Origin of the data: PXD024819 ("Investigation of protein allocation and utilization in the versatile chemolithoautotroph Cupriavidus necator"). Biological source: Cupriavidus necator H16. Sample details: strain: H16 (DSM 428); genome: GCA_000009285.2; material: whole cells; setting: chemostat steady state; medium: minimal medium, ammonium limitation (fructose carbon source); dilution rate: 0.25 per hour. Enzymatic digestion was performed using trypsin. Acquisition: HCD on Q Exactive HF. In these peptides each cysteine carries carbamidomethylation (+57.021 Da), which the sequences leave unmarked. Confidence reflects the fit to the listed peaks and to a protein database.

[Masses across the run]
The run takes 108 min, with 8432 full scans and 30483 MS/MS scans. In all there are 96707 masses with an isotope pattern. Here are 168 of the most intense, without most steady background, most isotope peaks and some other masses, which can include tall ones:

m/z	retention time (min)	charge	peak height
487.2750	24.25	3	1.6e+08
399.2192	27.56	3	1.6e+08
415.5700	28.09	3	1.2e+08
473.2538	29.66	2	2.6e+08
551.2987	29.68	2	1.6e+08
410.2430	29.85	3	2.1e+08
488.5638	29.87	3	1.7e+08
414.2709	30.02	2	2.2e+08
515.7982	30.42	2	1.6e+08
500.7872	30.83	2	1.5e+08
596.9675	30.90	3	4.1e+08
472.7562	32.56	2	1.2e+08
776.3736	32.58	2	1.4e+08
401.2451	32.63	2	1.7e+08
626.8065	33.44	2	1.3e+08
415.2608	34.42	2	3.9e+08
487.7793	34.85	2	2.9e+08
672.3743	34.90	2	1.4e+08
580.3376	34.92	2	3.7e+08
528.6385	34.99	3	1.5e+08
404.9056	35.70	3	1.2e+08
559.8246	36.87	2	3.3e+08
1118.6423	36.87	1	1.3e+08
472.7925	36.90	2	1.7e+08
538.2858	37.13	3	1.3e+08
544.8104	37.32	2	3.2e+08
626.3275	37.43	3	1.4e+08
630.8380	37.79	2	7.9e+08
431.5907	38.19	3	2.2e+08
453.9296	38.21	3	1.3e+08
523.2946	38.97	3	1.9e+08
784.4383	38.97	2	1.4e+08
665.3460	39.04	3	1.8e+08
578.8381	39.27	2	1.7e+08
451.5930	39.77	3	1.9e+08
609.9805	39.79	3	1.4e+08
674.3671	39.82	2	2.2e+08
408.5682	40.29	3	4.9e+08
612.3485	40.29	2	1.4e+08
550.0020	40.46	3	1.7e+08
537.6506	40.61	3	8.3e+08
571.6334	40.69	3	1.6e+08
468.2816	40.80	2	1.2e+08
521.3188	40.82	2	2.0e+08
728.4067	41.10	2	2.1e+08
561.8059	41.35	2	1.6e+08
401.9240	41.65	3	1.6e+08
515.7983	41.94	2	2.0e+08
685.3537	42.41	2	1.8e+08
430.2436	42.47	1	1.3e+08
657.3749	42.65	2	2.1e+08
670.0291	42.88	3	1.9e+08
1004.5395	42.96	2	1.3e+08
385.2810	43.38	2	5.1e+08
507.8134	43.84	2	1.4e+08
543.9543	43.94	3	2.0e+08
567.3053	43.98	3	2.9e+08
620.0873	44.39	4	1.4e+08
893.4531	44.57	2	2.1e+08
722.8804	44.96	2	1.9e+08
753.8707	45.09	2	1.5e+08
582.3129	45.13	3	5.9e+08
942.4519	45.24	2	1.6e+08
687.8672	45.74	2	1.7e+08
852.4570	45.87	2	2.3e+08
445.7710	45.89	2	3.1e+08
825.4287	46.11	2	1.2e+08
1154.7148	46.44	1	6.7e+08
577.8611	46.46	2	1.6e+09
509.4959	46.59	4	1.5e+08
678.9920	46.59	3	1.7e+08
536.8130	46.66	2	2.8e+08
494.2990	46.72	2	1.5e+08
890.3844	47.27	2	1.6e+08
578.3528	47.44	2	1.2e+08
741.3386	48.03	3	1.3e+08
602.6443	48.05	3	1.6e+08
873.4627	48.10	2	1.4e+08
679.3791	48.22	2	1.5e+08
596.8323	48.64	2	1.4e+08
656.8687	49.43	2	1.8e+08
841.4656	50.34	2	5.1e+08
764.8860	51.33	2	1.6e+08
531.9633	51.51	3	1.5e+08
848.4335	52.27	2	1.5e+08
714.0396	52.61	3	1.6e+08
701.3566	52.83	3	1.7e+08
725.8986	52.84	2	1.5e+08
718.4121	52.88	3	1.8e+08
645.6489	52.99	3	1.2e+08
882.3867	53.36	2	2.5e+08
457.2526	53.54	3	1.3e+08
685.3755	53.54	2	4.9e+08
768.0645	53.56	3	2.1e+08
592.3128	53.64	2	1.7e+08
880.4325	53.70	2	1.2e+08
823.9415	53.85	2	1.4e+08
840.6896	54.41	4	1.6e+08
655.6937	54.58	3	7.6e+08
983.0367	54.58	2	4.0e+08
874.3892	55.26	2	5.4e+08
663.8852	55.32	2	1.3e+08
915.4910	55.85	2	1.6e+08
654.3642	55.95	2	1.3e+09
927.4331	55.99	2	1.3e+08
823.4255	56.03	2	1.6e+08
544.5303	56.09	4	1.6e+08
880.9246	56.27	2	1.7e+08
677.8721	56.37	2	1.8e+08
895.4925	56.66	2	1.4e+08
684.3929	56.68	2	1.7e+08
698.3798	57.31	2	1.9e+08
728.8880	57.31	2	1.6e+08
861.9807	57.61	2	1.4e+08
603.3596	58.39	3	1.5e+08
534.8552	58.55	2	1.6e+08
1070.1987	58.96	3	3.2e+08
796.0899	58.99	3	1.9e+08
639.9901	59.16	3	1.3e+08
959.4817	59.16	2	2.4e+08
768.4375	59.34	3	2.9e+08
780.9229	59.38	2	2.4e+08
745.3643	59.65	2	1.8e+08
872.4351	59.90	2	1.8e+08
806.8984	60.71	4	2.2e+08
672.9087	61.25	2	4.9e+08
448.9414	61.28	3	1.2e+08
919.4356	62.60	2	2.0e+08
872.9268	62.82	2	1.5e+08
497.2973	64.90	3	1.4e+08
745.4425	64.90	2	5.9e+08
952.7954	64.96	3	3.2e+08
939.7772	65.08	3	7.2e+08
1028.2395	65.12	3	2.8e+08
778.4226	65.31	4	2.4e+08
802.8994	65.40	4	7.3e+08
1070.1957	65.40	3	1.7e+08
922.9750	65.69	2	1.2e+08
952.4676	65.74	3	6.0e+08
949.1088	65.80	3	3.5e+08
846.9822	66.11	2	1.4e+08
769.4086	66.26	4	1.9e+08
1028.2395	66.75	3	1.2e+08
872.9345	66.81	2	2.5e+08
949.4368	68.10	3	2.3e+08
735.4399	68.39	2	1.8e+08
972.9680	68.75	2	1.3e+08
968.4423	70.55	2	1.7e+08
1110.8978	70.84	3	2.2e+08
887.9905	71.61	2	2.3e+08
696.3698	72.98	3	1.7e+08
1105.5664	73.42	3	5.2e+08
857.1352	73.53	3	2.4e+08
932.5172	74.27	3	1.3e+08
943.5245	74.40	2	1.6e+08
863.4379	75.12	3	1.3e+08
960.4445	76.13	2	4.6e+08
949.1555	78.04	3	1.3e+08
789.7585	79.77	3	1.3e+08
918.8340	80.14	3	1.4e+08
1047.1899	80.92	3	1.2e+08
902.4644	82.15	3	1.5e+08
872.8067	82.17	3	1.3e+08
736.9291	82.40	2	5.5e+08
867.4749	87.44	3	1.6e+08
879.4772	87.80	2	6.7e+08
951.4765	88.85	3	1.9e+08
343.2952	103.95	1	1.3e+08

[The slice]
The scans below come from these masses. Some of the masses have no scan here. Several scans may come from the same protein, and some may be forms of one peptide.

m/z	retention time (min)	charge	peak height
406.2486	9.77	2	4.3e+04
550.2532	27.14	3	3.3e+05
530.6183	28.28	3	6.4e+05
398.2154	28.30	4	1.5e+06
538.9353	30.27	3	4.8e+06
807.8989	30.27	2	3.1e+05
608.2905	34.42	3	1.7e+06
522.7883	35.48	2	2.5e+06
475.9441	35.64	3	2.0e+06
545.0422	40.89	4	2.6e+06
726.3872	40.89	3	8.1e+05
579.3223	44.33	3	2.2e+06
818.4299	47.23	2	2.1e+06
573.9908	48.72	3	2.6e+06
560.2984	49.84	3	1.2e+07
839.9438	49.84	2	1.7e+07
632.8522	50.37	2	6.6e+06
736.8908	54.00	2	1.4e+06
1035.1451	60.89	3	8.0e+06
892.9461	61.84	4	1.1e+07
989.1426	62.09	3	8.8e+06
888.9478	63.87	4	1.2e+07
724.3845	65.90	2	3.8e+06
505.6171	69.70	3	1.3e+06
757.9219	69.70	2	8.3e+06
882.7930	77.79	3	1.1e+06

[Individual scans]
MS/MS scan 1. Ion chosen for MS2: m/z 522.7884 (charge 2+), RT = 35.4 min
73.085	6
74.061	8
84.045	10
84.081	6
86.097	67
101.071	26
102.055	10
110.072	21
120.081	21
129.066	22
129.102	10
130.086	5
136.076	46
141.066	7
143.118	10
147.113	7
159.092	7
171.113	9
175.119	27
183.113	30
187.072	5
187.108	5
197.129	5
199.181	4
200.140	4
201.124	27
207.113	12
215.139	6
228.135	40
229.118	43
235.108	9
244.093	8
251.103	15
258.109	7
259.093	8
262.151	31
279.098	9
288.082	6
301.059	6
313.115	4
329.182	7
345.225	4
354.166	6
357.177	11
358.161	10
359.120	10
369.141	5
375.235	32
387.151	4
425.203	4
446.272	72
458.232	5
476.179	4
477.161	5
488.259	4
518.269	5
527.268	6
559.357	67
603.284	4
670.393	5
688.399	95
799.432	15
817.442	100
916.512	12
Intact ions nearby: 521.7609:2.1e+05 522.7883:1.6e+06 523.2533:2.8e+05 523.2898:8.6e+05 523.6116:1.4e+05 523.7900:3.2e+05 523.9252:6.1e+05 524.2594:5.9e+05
Assignment: GAVEELALSR, 99%
Source protein: UDP-N-acetylmuramoylalanine--D-glutamate ligase (murD, Q0K6M2)
Annotated peaks: y1 at 175.119; y2 at 262.151; y3 at 375.235; y4 at 446.272; y5 at 559.357; y6 at 688.399; y7 at 817.442; y8 at 916.512; b2 at 129.066; b3 at 228.135; b4 at 357.177; y6-H2O at 670.393; y7-H2O at 799.432; a2 at 101.071; a3 at 200.140; a4 at 329.182; AV-CO internal at 143.118; AV internal at 171.113; LS-H2O internal at 183.113; LS internal at 201.124; VE internal at 229.118; EE internal at 259.093; VEE internal at 358.161; immonium E-H2O at 84.045; immonium L/I at 86.097; immonium E at 102.055

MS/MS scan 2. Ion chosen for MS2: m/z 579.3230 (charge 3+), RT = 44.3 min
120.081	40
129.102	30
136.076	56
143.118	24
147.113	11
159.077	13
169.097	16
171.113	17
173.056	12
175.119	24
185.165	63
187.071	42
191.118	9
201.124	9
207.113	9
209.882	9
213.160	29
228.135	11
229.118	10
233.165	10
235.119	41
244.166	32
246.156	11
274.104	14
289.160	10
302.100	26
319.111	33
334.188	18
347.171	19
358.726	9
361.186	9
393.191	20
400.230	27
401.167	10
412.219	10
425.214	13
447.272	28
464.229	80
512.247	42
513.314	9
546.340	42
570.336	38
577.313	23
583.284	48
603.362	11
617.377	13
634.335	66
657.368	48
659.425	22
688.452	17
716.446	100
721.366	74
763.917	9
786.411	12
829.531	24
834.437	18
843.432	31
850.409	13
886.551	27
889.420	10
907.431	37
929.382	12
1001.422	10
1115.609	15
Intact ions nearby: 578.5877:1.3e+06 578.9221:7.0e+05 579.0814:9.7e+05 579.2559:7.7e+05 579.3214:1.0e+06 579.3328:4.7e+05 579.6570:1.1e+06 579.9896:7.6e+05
Assignment: PHVLVLGLGESGLAM[Oxidation]AR, 99%
Source protein: UDP-N-acetylmuramoylalanine--D-glutamate ligase (murD, Q0K6M2)
Annotated peaks: y1 at 175.119; y2 at 246.156; y3 at 393.191; y4 at 464.229; y5 at 577.313; y5²⁺ at 289.160; y6 at 634.335; y7 at 721.366; y7²⁺ at 361.186; y8 at 850.409; y9 at 907.431; b2 at 235.119; b3 at 334.188; b4 at 447.272; b5 at 546.340; b6 at 659.425; b7 at 716.446; b7²⁺ at 358.726; b8 at 829.531; b9 at 886.551; y4-CH4SO at 400.230; y5-CH4SO at 513.314; y6-CH4SO at 570.336; y7-CH4SO at 657.368; y8-CH4SO at 786.411; y9-CH4SO at 843.432; y9-H2O at 889.420; a7 at 688.452; LG-CO internal at 143.118; GE-CO internal at 159.077; LG internal at 171.113; VL-CO internal at 185.165; GE internal at 187.071; VL internal at 213.160; GLG internal at 228.135; GES internal at 274.104

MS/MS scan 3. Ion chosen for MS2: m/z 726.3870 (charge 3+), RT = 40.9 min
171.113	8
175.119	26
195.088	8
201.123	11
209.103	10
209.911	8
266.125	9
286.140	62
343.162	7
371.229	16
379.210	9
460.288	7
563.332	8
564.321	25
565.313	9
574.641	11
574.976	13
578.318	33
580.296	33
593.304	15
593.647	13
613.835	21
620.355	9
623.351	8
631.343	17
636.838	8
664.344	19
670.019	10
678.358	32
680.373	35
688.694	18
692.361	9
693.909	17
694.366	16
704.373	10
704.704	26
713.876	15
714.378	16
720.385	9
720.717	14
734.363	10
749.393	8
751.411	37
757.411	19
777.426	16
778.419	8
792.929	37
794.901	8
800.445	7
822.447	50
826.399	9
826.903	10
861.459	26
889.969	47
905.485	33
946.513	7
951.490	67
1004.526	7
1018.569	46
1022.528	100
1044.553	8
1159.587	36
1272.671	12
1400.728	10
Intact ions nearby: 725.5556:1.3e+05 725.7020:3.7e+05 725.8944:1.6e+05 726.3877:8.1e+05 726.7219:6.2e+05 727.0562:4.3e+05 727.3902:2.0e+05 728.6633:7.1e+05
Assignment: LGDIGHAIQIHAEAAGYSVVR, 99%
Source protein: Methionine aminopeptidase (map, Q0KA15)
Annotated peaks: y1 at 175.119; y4 at 460.288; y5 at 623.351; y6 at 680.373; y7 at 751.411; y8 at 822.447; y9 at 951.490; y10 at 1022.528; y11 at 1159.587; y11²⁺ at 580.296; y12 at 1272.671; y12²⁺ at 636.838; y13 at 1400.728; y14²⁺ at 757.411; y15²⁺ at 792.929; y16²⁺ at 861.459; y17²⁺ at 889.969; y18²⁺ at 946.513; y18³⁺ at 631.343; y20³⁺ at 688.694; b2 at 171.113; b3 at 286.140; b6 at 593.304; b7 at 664.344; b8 at 777.426; b9 at 905.485; b10 at 1018.569; b11²⁺ at 578.318; b12²⁺ at 613.835; b13²⁺ at 678.358; b14²⁺ at 713.876; b15²⁺ at 749.393; y10-H2O at 1004.526; y13-NH3²⁺ at 692.361; a6 at 565.313; parent-H2O³⁺ at 720.385; parent-NH3³⁺ at 720.717; GH internal at 195.088; HA internal at 209.103; GHA internal at 266.125; GDIG internal at 343.162; QIH internal at 379.210; b14²⁺ 13C at 714.378

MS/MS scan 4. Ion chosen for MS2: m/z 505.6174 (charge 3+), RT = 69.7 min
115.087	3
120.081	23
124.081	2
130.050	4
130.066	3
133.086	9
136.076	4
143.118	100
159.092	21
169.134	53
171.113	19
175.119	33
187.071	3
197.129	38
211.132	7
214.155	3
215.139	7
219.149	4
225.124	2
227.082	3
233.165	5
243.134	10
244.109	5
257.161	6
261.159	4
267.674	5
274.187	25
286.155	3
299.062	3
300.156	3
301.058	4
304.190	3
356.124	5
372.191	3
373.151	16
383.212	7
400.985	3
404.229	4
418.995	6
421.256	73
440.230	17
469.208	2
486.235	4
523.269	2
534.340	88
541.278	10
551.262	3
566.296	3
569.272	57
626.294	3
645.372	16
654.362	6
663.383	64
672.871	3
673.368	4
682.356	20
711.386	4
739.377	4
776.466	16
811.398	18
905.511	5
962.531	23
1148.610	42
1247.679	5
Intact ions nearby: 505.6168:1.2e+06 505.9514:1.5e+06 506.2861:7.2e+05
Assignment: GIPVWGEIELFVR, 99%
Source protein: UDP-N-acetylmuramoylalanine--D-glutamate ligase (murD, Q0K6M2)
Annotated peaks: y1 at 175.119; y2 at 274.187; y3 at 421.256; y3²⁺ at 211.132; y4 at 534.340; y4²⁺ at 267.674; y5 at 663.383; y6 at 776.466; y7 at 905.511; y8 at 962.531; y9 at 1148.610; y10 at 1247.679; y11²⁺ at 672.871; b2 at 171.113; b7 at 739.377; y2-NH3 at 257.161; y3-NH3 at 404.229; y5-H2O at 645.372; y9-NH3²⁺ at 566.296; a2 at 143.118; a7 at 711.386; PV-CO internal at 169.134; GE internal at 187.071; PV internal at 197.129; EI-CO internal at 215.139; EI-H2O internal at 225.124; LF-CO internal at 233.165; EI internal at 243.134; WG internal at 244.109; LF internal at 261.159; VW internal at 286.155; GEI internal at 300.156; WGE internal at 373.151; PVWG internal at 440.230; WGEI internal at 486.235; PVWGE internal at 569.272; PVWGEI internal at 682.356; immonium F at 120.081; immonium W at 159.092; y11²⁺ 13C at 673.368

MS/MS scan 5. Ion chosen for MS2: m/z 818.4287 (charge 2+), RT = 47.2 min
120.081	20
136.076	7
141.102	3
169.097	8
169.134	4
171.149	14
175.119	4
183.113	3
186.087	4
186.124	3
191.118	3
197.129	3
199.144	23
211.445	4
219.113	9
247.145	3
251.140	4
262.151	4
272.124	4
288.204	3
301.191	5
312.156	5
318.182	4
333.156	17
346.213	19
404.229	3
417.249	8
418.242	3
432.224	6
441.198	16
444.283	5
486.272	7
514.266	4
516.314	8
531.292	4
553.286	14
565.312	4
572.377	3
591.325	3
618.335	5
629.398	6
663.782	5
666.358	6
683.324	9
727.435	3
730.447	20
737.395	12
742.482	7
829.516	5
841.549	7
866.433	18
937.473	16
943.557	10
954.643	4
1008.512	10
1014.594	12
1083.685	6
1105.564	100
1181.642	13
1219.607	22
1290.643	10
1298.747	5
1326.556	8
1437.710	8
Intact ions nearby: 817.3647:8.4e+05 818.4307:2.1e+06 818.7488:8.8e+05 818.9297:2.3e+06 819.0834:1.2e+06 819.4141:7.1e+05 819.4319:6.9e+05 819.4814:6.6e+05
Assignment: VVFANPAAEATFGVSR, 99%
Source protein: Sensory histidine kinase/phosphatase NtrB (ntrB, Q0K992)
Annotated peaks: y1 at 175.119; y2 at 262.151; y4 at 418.242; y5 at 565.312; y6 at 666.358; y7 at 737.395; y8 at 866.433; y9 at 937.473; y10 at 1008.512; y11 at 1105.564; y11²⁺ at 553.286; y12 at 1219.607; y13 at 1290.643; y14 at 1437.710; b2 at 199.144; b3 at 346.213; b4 at 417.249; b5 at 531.292; b5-NH3 at 514.266; a2 at 171.149; PA-CO internal at 141.102; PA internal at 169.097; AN internal at 186.087; FA-CO internal at 191.118; FA internal at 219.113; VF internal at 247.145; AAE internal at 272.124; VFA internal at 318.182; FAN internal at 333.156; VFAN internal at 432.224; immonium F at 120.081

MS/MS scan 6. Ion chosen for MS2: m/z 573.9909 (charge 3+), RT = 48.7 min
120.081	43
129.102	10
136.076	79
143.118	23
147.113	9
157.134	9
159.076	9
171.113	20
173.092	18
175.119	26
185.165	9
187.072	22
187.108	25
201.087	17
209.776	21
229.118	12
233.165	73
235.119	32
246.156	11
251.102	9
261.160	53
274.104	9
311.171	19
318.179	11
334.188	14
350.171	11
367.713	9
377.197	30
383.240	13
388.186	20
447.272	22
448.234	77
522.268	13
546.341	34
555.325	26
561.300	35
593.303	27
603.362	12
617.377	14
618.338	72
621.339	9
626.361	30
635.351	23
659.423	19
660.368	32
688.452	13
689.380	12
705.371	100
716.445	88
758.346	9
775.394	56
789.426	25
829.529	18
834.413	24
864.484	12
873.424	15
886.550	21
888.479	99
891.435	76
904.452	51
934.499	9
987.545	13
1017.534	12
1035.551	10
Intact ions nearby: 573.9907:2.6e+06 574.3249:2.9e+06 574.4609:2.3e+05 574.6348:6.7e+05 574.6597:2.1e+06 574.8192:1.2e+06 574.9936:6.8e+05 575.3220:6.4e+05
Relative to scan 2, this peptide measures about 16.00 Da lighter. Shared peaks include scan 2's b4, b5, b6, b7, b8, b9, y1 and y2. Shifted by that mass: that scan's y3 to 377.197, y4 to 448.234, y6 to 618.338, y7 to 705.371, y8 to 834.413.
Assignment: PHVLVLGLGESGLAMAR, 99%
Source protein: UDP-N-acetylmuramoylalanine--D-glutamate ligase (murD, Q0K6M2)
Annotated peaks: y1 at 175.119; y2 at 246.156; y3 at 377.197; y4 at 448.234; y6 at 618.338; y7 at 705.371; y8 at 834.413; y9 at 891.435; b2 at 235.119; b3 at 334.188; b4 at 447.272; b5 at 546.341; b6 at 659.423; b7 at 716.445; b8 at 829.529; b9 at 886.550; y9-H2O at 873.424; y11-H2O²⁺ at 522.268; a7 at 688.452; GES internal at 274.104

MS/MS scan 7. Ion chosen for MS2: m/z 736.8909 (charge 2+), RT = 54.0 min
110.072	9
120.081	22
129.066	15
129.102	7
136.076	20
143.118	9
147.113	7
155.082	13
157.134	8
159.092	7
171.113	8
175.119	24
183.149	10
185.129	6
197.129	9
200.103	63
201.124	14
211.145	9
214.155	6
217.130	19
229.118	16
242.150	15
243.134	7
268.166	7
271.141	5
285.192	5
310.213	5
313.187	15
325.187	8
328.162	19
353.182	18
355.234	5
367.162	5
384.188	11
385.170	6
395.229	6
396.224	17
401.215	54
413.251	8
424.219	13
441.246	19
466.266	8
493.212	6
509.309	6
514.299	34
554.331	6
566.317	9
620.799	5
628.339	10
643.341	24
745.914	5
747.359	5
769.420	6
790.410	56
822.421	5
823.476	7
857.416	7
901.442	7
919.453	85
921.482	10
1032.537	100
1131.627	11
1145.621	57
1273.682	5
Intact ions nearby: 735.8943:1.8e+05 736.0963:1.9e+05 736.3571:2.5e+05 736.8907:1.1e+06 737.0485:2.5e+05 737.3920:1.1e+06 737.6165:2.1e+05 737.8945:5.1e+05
Assignment: GAAQLLEFELPER, 99%
Source protein: Sensory histidine kinase/phosphatase NtrB (ntrB, Q0K992)
Annotated peaks: y1 at 175.119; y3 at 401.215; y4 at 514.299; y5 at 643.341; y6 at 790.410; y7 at 919.453; y8 at 1032.537; y9 at 1145.621; y10 at 1273.682; b2 at 129.066; b3 at 200.103; b4 at 328.162; b5 at 441.246; b6 at 554.331; y3-NH3 at 384.188; y7-H2O at 901.442; y10-H2O²⁺ at 628.339; b5-NH3 at 424.219; a5 at 413.251; LP-CO internal at 183.149; LP internal at 211.145; QL-CO internal at 214.155; QL internal at 242.150; LE internal at 243.134; AAQ internal at 271.141; AQL internal at 313.187; QLL internal at 355.234; immonium F at 120.081

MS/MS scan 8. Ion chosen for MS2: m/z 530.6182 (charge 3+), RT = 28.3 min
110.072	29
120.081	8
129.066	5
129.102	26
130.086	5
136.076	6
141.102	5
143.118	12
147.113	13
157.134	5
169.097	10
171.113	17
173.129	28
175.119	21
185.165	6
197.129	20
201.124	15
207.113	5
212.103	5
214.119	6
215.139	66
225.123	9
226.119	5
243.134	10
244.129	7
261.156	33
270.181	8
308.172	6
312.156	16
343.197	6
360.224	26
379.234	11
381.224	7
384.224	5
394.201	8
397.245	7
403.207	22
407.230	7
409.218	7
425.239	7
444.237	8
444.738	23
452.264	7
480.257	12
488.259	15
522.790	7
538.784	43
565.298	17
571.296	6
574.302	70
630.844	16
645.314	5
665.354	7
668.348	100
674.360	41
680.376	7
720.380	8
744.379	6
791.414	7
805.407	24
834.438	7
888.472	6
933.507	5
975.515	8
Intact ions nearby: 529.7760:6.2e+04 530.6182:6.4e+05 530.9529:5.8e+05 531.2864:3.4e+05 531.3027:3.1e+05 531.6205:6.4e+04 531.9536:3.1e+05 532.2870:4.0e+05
Assignment: ELSLATGLHPSTAHR, 99%
Source protein: Transcriptional regulator, IclR-family (H16_A1389, Q0KBU6)
Annotated peaks: y1 at 175.119; y5 at 571.296; y6 at 668.348; y7 at 805.407; y7²⁺ at 403.207; y9 at 975.515; y9²⁺ at 488.259; y10²⁺ at 538.784; y11²⁺ at 574.302; y12²⁺ at 630.844; y13²⁺ at 674.360; b2 at 243.134; y7-H2O²⁺ at 394.201; y11-H2O²⁺ at 565.298; y13-H2O²⁺ at 665.354; b2-H2O at 225.123; b3-H2O at 312.156; b4-H2O at 425.239; a2 at 215.139; GL-CO internal at 143.118; GL internal at 171.113; LS-CO internal at 173.129; LS internal at 201.124; GLH internal at 308.172; LATG internal at 343.197; TGLH internal at 409.218; immonium H at 110.072

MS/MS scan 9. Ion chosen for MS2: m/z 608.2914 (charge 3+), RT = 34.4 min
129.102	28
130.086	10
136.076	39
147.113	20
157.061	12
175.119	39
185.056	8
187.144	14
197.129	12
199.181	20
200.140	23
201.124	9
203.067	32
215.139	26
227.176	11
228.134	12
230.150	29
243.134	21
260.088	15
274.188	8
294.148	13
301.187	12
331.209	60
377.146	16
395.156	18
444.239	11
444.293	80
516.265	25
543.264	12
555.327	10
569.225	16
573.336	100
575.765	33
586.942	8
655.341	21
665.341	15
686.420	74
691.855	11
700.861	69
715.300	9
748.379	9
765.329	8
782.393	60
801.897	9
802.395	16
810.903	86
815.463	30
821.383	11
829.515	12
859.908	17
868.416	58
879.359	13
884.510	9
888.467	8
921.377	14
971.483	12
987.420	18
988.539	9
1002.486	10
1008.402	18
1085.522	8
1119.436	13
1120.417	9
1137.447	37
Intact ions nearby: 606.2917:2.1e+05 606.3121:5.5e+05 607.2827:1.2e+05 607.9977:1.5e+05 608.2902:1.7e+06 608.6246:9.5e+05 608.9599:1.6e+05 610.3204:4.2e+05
Assignment: SN[Deamidated]GYARDNEELELGVR, 99%
Source protein: Transcriptional regulator, IclR-family (H16_A1389, Q0KBU6)
Annotated peaks: y1 at 175.119; y2 at 274.188; y3 at 331.209; y4 at 444.293; y5 at 573.336; y6 at 686.420; y7 at 815.463; y11²⁺ at 665.341; y12²⁺ at 700.861; y13²⁺ at 782.393; y14²⁺ at 810.903; y15²⁺ at 868.416; b2 at 203.067; b3 at 260.088; b8 at 879.359; b9 at 1008.402; b10 at 1137.447; b10²⁺ at 569.225; y5-H2O at 555.327; y12-H2O²⁺ at 691.855; y14-H2O²⁺ at 801.897; y14-NH3²⁺ at 802.395; y15-NH3²⁺ at 859.908; b2-H2O at 185.056; b10-H2O at 1119.436; b10-NH3 at 1120.417; EL-CO internal at 215.139; EL internal at 243.134; immonium Y at 136.076

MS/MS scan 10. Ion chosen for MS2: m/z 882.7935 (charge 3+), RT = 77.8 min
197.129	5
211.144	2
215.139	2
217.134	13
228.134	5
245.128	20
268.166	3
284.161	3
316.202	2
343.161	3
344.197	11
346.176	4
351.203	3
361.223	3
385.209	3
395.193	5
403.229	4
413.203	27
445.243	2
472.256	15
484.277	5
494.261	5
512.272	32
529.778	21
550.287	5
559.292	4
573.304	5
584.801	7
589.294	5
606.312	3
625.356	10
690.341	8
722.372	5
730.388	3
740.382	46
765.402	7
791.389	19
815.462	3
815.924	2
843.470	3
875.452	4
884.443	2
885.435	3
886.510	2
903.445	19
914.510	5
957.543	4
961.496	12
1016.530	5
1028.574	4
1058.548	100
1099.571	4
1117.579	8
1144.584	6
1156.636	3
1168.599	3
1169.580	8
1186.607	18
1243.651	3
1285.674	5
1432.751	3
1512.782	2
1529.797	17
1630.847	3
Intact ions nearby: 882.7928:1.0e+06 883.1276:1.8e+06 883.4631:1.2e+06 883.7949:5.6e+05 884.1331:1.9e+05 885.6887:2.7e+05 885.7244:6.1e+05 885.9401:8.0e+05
Assignment: [Delta:H(2)C(2)]-LGSEVLDYITPFVQPGITTGEIDR, 85%
Source protein: Methionine aminopeptidase (map, Q0KA15)
Annotated peaks: y3 at 403.229; y5 at 589.294; y6 at 690.341; y7 at 791.389; y9 at 961.496; y10 at 1058.548; y10²⁺ at 529.778; y11 at 1186.607; y12 at 1285.674; y13 at 1432.751; y14 at 1529.797; y14²⁺ at 765.402; y15 at 1630.847; y15²⁺ at 815.924; b2 at 197.129; b3 at 284.161; b4 at 413.203; b5 at 512.272; b6 at 625.356; b7 at 740.382; b8 at 903.445; b9 at 1016.530; b10 at 1117.579; y11-H2O at 1168.599; y11-NH3 at 1169.580; y11-H2O²⁺ at 584.801; y14-NH3 at 1512.782; b4-H2O at 395.193; b5-H2O at 494.261; b7-H2O at 722.372; b8-H2O at 885.435; b10-H2O at 1099.571; a4 at 385.209; a5 at 484.277; a8 at 875.452; IT internal at 215.139; PF-CO internal at 217.134; VQ internal at 228.134; PF internal at 245.128; PGI internal at 268.166; PFV internal at 344.197; TPF internal at 346.176; TPFV internal at 445.243; PFVQ internal at 472.256

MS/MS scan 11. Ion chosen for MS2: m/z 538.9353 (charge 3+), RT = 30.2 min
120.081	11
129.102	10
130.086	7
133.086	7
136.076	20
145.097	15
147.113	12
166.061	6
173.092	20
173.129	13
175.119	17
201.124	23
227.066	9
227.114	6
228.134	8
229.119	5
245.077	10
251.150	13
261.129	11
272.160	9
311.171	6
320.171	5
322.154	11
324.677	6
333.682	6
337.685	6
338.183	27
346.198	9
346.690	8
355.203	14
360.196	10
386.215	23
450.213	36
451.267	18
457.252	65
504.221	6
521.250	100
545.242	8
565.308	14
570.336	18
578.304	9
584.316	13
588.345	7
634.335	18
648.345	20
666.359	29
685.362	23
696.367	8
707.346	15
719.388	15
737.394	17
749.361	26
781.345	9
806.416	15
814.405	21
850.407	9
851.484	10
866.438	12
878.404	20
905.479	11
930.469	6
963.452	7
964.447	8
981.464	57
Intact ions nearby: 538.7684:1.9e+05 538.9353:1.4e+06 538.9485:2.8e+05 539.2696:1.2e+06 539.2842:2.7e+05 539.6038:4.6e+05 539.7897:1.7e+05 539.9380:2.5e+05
Assignment: SIHLNTAEDIAQM[Oxidation]R, 99%
Source protein: Methionine aminopeptidase (map, Q0KA15)
Annotated peaks: y1 at 175.119; y2 at 322.154; y3 at 450.213; y4 at 521.250; y4²⁺ at 261.129; y5 at 634.335; y6 at 749.361; y7 at 878.404; b2 at 201.124; b3 at 338.183; b4 at 451.267; b5 at 565.308; b6 at 666.359; b6²⁺ at 333.682; b7 at 737.394; b8 at 866.438; b9 at 981.464; y3-CH4SO at 386.215; y4-CH4SO at 457.252; y4-NH3 at 504.221; y5-CH4SO at 570.336; y6-CH4SO at 685.362; y7-CH4SO at 814.405; b3-H2O at 320.171; b6-H2O at 648.345; b6-H2O²⁺ at 324.677; b7-H2O at 719.388; b7-H2O²⁺ at 360.196; b9-H2O at 963.452; a2 at 173.129; TA-CO internal at 145.097; TA internal at 173.092; ED-H2O internal at 227.066; LN internal at 228.134; DI internal at 229.119; ED internal at 245.077; IH internal at 251.150; b9-H2O 13C at 964.447

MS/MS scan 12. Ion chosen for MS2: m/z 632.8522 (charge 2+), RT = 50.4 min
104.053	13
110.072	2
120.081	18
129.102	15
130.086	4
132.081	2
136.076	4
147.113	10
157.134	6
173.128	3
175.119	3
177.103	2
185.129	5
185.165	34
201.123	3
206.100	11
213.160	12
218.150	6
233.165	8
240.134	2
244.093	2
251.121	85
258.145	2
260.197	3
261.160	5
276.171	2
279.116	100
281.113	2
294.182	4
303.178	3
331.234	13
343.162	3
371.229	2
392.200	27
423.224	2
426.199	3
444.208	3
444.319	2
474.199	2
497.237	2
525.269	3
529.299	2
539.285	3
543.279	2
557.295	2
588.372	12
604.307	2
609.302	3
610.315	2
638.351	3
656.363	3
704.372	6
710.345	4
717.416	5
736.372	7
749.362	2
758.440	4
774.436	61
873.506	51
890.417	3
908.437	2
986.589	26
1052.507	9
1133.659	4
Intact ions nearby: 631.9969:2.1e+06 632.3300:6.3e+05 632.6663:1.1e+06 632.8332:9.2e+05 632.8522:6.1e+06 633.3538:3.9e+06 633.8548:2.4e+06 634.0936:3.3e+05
Assignment: MFIVGEGSILAK, 99%
Source protein: Methionine aminopeptidase (map, Q0KA15)
Annotated peaks: y1 at 147.113; y2 at 218.150; y3 at 331.234; y4 at 444.319; y6 at 588.372; y7 at 717.416; y8 at 774.436; y9 at 873.506; y10 at 986.589; y11 at 1133.659; b2 at 279.116; b3 at 392.200; y1-H2O at 129.102; y1-NH3 at 130.086; y2-NH3 at 201.123; a2 at 251.121; LA-CO internal at 157.134; LA internal at 185.129; IV-CO internal at 185.165; IV internal at 213.160; FI-CO internal at 233.165; GSI-H2O internal at 240.134; GEG internal at 244.093; GSI internal at 258.145; FI internal at 261.160; VGEG internal at 343.162; GSIL internal at 371.229; immonium M at 104.053; immonium F at 120.081

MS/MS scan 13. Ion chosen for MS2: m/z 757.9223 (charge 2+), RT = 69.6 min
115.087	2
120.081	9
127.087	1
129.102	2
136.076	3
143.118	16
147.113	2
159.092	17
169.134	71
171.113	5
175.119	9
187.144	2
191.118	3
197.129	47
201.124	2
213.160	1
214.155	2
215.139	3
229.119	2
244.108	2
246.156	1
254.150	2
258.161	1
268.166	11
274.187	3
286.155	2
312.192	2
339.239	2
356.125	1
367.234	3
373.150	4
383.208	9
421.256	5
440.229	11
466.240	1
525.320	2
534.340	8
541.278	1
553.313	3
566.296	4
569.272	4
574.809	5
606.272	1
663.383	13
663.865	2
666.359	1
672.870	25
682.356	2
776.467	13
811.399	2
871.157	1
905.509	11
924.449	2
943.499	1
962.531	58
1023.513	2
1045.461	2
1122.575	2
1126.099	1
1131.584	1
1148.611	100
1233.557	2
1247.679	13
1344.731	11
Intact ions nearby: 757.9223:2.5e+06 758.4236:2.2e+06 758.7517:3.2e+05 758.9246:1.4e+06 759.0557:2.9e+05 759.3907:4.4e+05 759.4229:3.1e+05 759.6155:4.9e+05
The same neutral mass as scan 4, in a different charge state and at about the same time. The peaks in common include that scan's y4, y5, y6, y7, y8, y9, y10 and y11²⁺.
Assignment: GIPVWGEIELFVR, 99%
Source protein: UDP-N-acetylmuramoylalanine--D-glutamate ligase (murD, Q0K6M2)
Annotated peaks: y1 at 175.119; y2 at 274.187; y3 at 421.256; y4 at 534.340; y5 at 663.383; y6 at 776.467; y7 at 905.509; y8 at 962.531; y9 at 1148.611; y9²⁺ at 574.809; y10 at 1247.679; y11 at 1344.731; y11²⁺ at 672.870; b2 at 171.113; b3 at 268.166; b4 at 367.234; b5 at 553.313; y9-NH3 at 1131.584; y9-NH3²⁺ at 566.296; y11-H2O²⁺ at 663.865; a2 at 143.118; a4 at 339.239; a5 at 525.320; PV-CO internal at 169.134; PV internal at 197.129; WG internal at 244.108; VW-CO internal at 258.161; VW internal at 286.155; WGE internal at 373.150; PVW internal at 383.208; PVWG internal at 440.229; PVWGE internal at 569.272; PVWGEI internal at 682.356; immonium F at 120.081; immonium W at 159.092

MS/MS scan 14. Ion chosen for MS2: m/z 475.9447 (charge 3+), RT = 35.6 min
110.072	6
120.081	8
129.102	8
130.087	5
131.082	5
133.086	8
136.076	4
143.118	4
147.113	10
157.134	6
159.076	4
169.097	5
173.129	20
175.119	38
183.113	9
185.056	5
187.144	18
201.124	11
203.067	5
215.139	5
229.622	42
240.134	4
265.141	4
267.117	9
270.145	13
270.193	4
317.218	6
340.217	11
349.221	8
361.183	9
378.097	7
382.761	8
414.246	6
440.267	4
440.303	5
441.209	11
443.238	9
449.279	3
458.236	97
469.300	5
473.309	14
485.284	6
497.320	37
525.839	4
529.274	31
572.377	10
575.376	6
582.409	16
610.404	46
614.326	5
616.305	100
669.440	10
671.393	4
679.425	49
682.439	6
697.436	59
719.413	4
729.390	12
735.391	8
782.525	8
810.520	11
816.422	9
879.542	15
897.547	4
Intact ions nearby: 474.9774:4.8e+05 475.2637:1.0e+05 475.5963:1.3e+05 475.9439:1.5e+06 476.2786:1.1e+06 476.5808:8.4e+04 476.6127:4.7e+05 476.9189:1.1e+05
Assignment: RLVAGLSLSAPADR, 99%
Source protein: Transcriptional regulator, IclR-family (H16_A1389, Q0KBU6)
Annotated peaks: y1 at 175.119; y3 at 361.183; y4 at 458.236; y4²⁺ at 229.622; y5 at 529.274; y5²⁺ at 265.141; y6 at 616.305; y7 at 729.390; y8 at 816.422; b2 at 270.193; b5 at 497.320; b6 at 610.404; b7 at 697.436; b7²⁺ at 349.221; b8 at 810.520; b9 at 897.547; b9²⁺ at 449.279; y4-NH3 at 441.209; b7-H2O at 679.425; b7-H2O²⁺ at 340.217; b9-H2O at 879.542; a6 at 582.409; a7 at 669.440; a8 at 782.525; SA-CO internal at 131.082; SA internal at 159.076; AP internal at 169.097; LS-CO internal at 173.129; LS-H2O internal at 183.113; LS internal at 201.124; APA internal at 240.134

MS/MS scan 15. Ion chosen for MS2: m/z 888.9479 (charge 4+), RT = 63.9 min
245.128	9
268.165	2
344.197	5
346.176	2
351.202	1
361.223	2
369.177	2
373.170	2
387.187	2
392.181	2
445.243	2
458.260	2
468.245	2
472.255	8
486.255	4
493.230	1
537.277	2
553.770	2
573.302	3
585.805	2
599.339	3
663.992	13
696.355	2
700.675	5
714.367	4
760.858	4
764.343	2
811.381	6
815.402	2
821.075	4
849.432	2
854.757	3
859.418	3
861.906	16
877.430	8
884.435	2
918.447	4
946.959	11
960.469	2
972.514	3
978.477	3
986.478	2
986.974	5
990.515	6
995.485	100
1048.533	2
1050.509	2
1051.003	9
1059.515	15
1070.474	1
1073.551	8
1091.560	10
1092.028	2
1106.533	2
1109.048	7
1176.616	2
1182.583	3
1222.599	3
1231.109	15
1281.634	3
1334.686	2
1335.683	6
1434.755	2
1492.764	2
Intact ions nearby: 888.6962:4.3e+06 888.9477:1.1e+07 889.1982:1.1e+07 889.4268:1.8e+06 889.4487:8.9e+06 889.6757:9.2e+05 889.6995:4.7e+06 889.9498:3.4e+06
Assignment: LGSEVLDYITPFVQPGITTGEIDRLCHAYMR selected as M+1, 99%
Source protein: Methionine aminopeptidase (map, Q0KA15)
Annotated peaks: y8 at 1106.533; y8²⁺ at 553.770; y12²⁺ at 760.858; y13²⁺ at 811.381; y14²⁺ at 861.906; y15²⁺ at 918.447; y16²⁺ at 946.959; y17²⁺ at 995.485; y17³⁺ at 663.992; y18²⁺ at 1059.515; y19²⁺ at 1109.048; y20²⁺ at 1182.583; y21²⁺ at 1231.109; y21³⁺ at 821.075; y22²⁺ at 1281.634; y22³⁺ at 854.757; b4 at 387.187; b5 at 486.255; b6 at 599.339; b7 at 714.367; b8 at 877.430; b9 at 990.515; b10 at 1091.560; b12 at 1335.683; b13 at 1434.755; y17-H2O²⁺ at 986.478; y17-NH3²⁺ at 986.974; y18-H2O²⁺ at 1050.509; y18-NH3²⁺ at 1051.003; y21-NH3²⁺ at 1222.599; b4-H2O at 369.177; b5-H2O at 468.245; b7-H2O at 696.355; b8-H2O at 859.418; b10-H2O at 1073.551; a5 at 458.260; a8 at 849.432; parent-NH3⁴⁺ at 884.435; PF internal at 245.128; PGI internal at 268.165; PFV internal at 344.197; TPF internal at 346.176; GSEV internal at 373.170; LDY internal at 392.181; TPFV internal at 445.243; PFVQ internal at 472.255; DYIT internal at 493.230

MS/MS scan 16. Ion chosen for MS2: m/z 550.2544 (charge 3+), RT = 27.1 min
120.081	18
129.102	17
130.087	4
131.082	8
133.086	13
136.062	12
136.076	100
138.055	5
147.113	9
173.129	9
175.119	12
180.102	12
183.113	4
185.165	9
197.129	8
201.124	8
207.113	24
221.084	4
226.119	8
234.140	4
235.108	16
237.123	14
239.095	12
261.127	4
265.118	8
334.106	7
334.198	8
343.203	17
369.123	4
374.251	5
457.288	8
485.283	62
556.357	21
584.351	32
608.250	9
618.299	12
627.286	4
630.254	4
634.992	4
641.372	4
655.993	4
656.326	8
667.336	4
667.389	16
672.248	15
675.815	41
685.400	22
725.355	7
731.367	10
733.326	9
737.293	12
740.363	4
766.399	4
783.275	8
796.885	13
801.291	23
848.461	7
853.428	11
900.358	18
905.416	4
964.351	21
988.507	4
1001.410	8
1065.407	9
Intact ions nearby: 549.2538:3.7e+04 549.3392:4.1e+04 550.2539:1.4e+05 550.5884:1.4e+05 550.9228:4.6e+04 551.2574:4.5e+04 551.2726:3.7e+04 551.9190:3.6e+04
Assignment: RLSQVTYECM[Oxidation]W[Dioxidation]K, 90%
Source protein: Methionine aminopeptidase (map, Q0KA15)
Annotated peaks: y1 at 147.113; y4 at 672.248; y5 at 801.291; y6 at 964.351; y7 at 1065.407; b4 at 485.283; b5 at 584.351; b6 at 685.400; b6²⁺ at 343.203; b7 at 848.461; y1-H2O at 129.102; y1-NH3 at 130.087; y4-CH4SO at 608.250; y5-CH4SO at 737.293; y5-H2O at 783.275; y6-CH4SO at 900.358; b4-H2O²⁺ at 234.140; b6-H2O at 667.389; b6-H2O²⁺ at 334.198; a4 at 457.288; a5 at 556.357; LS-CO internal at 173.129; LS-H2O internal at 183.113; LS internal at 201.124; TY-CO internal at 237.123; TY internal at 265.118; immonium Y at 136.076

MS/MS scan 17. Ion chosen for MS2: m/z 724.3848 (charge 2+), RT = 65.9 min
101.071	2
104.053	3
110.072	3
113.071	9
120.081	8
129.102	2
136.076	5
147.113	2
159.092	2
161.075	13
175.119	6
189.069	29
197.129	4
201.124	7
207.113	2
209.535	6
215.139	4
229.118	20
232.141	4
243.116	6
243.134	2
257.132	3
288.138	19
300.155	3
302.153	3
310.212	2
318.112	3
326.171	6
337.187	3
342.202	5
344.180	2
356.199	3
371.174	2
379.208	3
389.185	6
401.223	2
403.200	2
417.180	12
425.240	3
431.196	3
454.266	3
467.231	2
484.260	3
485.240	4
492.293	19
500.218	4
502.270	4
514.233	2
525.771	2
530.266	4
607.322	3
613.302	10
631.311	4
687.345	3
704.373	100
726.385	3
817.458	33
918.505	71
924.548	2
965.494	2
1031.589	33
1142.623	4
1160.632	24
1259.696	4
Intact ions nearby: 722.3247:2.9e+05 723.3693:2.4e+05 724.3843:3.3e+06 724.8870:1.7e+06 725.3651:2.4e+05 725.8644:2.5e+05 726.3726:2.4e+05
Assignment: GMVELTLPDLFGR, 99%
Source protein: Sensory histidine kinase/phosphatase NtrB (ntrB, Q0K992)
Annotated peaks: y1 at 175.119; y2 at 232.141; y3 at 379.208; y4 at 492.293; y5 at 607.322; y6 at 704.373; y7 at 817.458; y8 at 918.505; y9 at 1031.589; y10 at 1160.632; y11 at 1259.696; b2 at 189.069; b3 at 288.138; b4 at 417.180; b5 at 530.266; b6 at 631.311; y6-NH3 at 687.345; y6-NH3²⁺ at 344.180; y10-H2O at 1142.623; b6-H2O at 613.302; b7-H2O at 726.385; a2 at 161.075; a4 at 389.185; a5 at 502.270; LT-H2O internal at 197.129; VE-CO internal at 201.124; LT internal at 215.139; VE internal at 229.118; EL internal at 243.134; LPD internal at 326.171; VEL internal at 342.202; immonium M at 104.053; immonium F at 120.081

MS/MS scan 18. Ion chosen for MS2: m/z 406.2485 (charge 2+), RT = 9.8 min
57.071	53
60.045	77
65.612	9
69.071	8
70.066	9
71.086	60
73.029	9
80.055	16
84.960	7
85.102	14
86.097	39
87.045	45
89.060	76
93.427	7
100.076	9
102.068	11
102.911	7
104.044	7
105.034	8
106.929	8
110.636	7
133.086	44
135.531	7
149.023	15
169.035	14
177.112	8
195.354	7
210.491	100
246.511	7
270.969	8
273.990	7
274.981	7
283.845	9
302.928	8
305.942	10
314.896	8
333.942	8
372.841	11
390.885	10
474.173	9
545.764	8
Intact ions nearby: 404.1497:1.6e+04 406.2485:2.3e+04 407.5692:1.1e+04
Assignment: no confident match

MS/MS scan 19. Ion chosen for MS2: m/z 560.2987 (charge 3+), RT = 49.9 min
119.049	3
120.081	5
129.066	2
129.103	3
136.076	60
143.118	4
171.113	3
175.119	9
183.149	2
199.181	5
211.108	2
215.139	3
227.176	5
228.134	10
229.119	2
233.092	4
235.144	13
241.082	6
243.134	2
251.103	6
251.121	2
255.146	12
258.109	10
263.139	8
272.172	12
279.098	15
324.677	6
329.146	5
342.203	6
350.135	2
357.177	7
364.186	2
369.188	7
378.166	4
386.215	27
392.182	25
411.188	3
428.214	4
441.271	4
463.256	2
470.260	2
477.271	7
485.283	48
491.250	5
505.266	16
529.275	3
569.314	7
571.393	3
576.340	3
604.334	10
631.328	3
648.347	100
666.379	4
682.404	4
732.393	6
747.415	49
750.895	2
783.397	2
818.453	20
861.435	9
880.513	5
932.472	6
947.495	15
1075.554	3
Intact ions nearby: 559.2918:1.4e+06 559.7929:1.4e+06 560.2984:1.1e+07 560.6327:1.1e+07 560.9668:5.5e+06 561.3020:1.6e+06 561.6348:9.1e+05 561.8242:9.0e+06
Assignment: YDLIVQEAVYVNPR, 99%
Source protein: Hypothetical outer membrane protein (H16_A2046, Q0KA25)
Annotated peaks: y1 at 175.119; y2 at 272.172; y3 at 386.215; y4 at 485.283; y5 at 648.347; y5²⁺ at 324.677; y6 at 747.415; y7 at 818.453; y8 at 947.495; y9 at 1075.554; b2 at 279.098; b3 at 392.182; b4 at 505.266; b5 at 604.334; b6 at 732.393; b7 at 861.435; b8 at 932.472; y2-NH3 at 255.146; y3-NH3 at 369.188; y9-H2O²⁺ at 529.275; a2 at 251.103; a3 at 364.186; a4 at 477.271; a5 at 576.340; AV-CO internal at 143.118; AV internal at 171.113; LI-CO internal at 199.181; LI internal at 227.176; VQ internal at 228.134; DL internal at 229.119; VY-CO internal at 235.144; QE internal at 258.109; VY internal at 263.139; QEA internal at 329.146; DLI internal at 342.203; VQE internal at 357.177; VQEA internal at 428.214; DLIV internal at 441.271; IVQE internal at 470.260; immonium Y at 136.076

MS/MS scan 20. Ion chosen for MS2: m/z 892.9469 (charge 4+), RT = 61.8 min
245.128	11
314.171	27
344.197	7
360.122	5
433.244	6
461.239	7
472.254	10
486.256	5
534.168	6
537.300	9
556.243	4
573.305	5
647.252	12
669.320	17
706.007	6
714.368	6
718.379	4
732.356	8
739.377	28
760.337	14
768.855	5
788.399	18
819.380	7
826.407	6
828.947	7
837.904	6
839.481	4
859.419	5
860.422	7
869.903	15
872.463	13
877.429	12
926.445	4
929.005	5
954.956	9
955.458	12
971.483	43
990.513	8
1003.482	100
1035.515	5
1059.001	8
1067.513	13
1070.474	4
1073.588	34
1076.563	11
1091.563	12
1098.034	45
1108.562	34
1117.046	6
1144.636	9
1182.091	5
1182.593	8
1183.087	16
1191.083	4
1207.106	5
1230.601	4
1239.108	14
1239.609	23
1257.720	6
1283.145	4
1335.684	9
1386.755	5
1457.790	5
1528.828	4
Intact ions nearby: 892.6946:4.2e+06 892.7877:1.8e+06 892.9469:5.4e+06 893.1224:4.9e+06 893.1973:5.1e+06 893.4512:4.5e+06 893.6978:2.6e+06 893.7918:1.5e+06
Assignment: LGSEVLDYITPFVQPGITTGEIDRLCHAYM[Oxidation]R selected as M+1, 90%
Source protein: Methionine aminopeptidase (map, Q0KA15)
Annotated peaks: y12²⁺ at 768.855; y13²⁺ at 819.380; y14²⁺ at 869.903; y15²⁺ at 926.445; y16²⁺ at 954.956; y17²⁺ at 1003.482; y17³⁺ at 669.320; y18²⁺ at 1067.513; y19²⁺ at 1117.046; y21²⁺ at 1239.108; y21³⁺ at 826.407; b5 at 486.256; b7 at 714.368; b8 at 877.429; b9 at 990.513; b10 at 1091.563; b12 at 1335.684; y12-NH3²⁺ at 760.337; y14-CH4SO²⁺ at 837.904; y17-CH4SO²⁺ at 971.483; y18-CH4SO²⁺ at 1035.515; y18-NH3²⁺ at 1059.001; y21-CH4SO²⁺ at 1207.106; y21-NH3²⁺ at 1230.601; b8-H2O at 859.419; PFV internal at 344.197; PFVQ internal at 472.254; b8-H2O 13C at 860.422; y16²⁺ 13C at 955.458; y21²⁺ 13C at 1239.609

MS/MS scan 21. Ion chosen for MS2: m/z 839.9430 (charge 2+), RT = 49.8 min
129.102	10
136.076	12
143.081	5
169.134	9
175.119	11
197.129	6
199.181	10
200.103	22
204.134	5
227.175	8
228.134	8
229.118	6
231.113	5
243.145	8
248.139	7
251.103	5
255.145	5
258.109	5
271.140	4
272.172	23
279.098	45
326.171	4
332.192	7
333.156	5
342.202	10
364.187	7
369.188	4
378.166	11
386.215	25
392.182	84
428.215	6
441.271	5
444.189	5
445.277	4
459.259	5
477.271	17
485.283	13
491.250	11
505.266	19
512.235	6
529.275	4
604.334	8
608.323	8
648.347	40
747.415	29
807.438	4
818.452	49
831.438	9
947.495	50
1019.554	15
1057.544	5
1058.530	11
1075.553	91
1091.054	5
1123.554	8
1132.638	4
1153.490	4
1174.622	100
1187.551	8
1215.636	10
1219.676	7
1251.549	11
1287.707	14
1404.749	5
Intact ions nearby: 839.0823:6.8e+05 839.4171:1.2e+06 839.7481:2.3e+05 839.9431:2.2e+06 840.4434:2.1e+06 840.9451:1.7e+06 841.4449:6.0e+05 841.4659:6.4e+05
Same neutral mass as scan 19, in a different charge state and at about the same time. Shared peaks include scan 19's y2, y3, y4, y5, y6, y7, y8 and y9.
Assignment: YDLIVQEAVYVNPR, 99%
Source protein: Hypothetical outer membrane protein (H16_A2046, Q0KA25)
Annotated peaks: y1 at 175.119; y2 at 272.172; y3 at 386.215; y4 at 485.283; y5 at 648.347; y6 at 747.415; y7 at 818.452; y8 at 947.495; y9 at 1075.553; y10 at 1174.622; y11 at 1287.707; b2 at 279.098; b3 at 392.182; b4 at 505.266; b5 at 604.334; y2-NH3 at 255.145; y3-NH3 at 369.188; y9-H2O at 1057.544; y9-NH3 at 1058.530; y9-H2O²⁺ at 529.275; a2 at 251.103; a3 at 364.187; a4 at 477.271; parent-NH3²⁺ at 831.438; LI-CO internal at 199.181; LI internal at 227.175; VQ internal at 228.134; DL internal at 229.118; QE internal at 258.109; DLI internal at 342.202; VQEA internal at 428.215; DLIV internal at 441.271; immonium Y at 136.076

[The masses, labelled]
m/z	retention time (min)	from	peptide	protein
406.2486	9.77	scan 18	no label	-
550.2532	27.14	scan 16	RLSQVTYECM[Oxidation]W[Dioxidation]K	map
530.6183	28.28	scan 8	ELSLATGLHPSTAHR	Transcriptional regulator, IclR-family (Q0KBU6)
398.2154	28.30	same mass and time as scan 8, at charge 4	ELSLATGLHPSTAHR	Transcriptional regulator, IclR-family (Q0KBU6)
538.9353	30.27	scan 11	SIHLNTAEDIAQM[Oxidation]R	map
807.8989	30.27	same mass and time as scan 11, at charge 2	SIHLNTAEDIAQM[Oxidation]R	map
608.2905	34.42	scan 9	SN[Deamidated]GYARDNEELELGVR	Transcriptional regulator, IclR-family (Q0KBU6)
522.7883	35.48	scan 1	GAVEELALSR	murD
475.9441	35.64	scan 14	RLVAGLSLSAPADR	Transcriptional regulator, IclR-family (Q0KBU6)
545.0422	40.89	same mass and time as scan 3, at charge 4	LGDIGHAIQIHAEAAGYSVVR	map
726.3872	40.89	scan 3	LGDIGHAIQIHAEAAGYSVVR	map
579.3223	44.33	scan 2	PHVLVLGLGESGLAM[Oxidation]AR	murD
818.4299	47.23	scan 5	VVFANPAAEATFGVSR	ntrB
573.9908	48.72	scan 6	PHVLVLGLGESGLAMAR	murD
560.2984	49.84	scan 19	YDLIVQEAVYVNPR	Hypothetical outer membrane protein (Q0KA25)
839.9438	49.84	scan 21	YDLIVQEAVYVNPR	Hypothetical outer membrane protein (Q0KA25)
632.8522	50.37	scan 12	MFIVGEGSILAK	map
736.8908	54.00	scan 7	GAAQLLEFELPER	ntrB
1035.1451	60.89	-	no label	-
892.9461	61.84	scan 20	LGSEVLDYITPFVQPGITTGEIDRLCHAYM[Oxidation]R selected as M+1	map
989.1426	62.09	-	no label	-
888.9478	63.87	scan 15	LGSEVLDYITPFVQPGITTGEIDRLCHAYMR selected as M+1	map
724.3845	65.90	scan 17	GMVELTLPDLFGR	ntrB
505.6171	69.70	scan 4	GIPVWGEIELFVR	murD
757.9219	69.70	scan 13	GIPVWGEIELFVR	murD
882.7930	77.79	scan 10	[Delta:H(2)C(2)]-LGSEVLDYITPFVQPGITTGEIDR	map

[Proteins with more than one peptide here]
- Scans 1, 2, 4, 6 and 13: 3 peptides of UDP-N-acetylmuramoylalanine--D-glutamate ligase (murD, Q0K6M2). These scans cover residues 8-24, 97-109 and 490-499 of its 503 residues.
- Scans 3, 10, 11, 12, 15, 16 and 20: 6 peptides of Methionine aminopeptidase (map, Q0KA15). These scans cover residues 2-15, 20-50, 117-140 and 151-171 of its 272 residues.
- Scans 5, 7 and 17: 3 peptides of Sensory histidine kinase/phosphatase NtrB (ntrB, Q0K992). These scans cover residues 65-80, 82-94 and 189-201 of its 392 residues.
- Scans 8, 9 and 14: 3 peptides of Transcriptional regulator, IclR-family (H16_A1389, Q0KBU6). These scans cover residues 48-62, 204-219 and 231-244 of its 272 residues.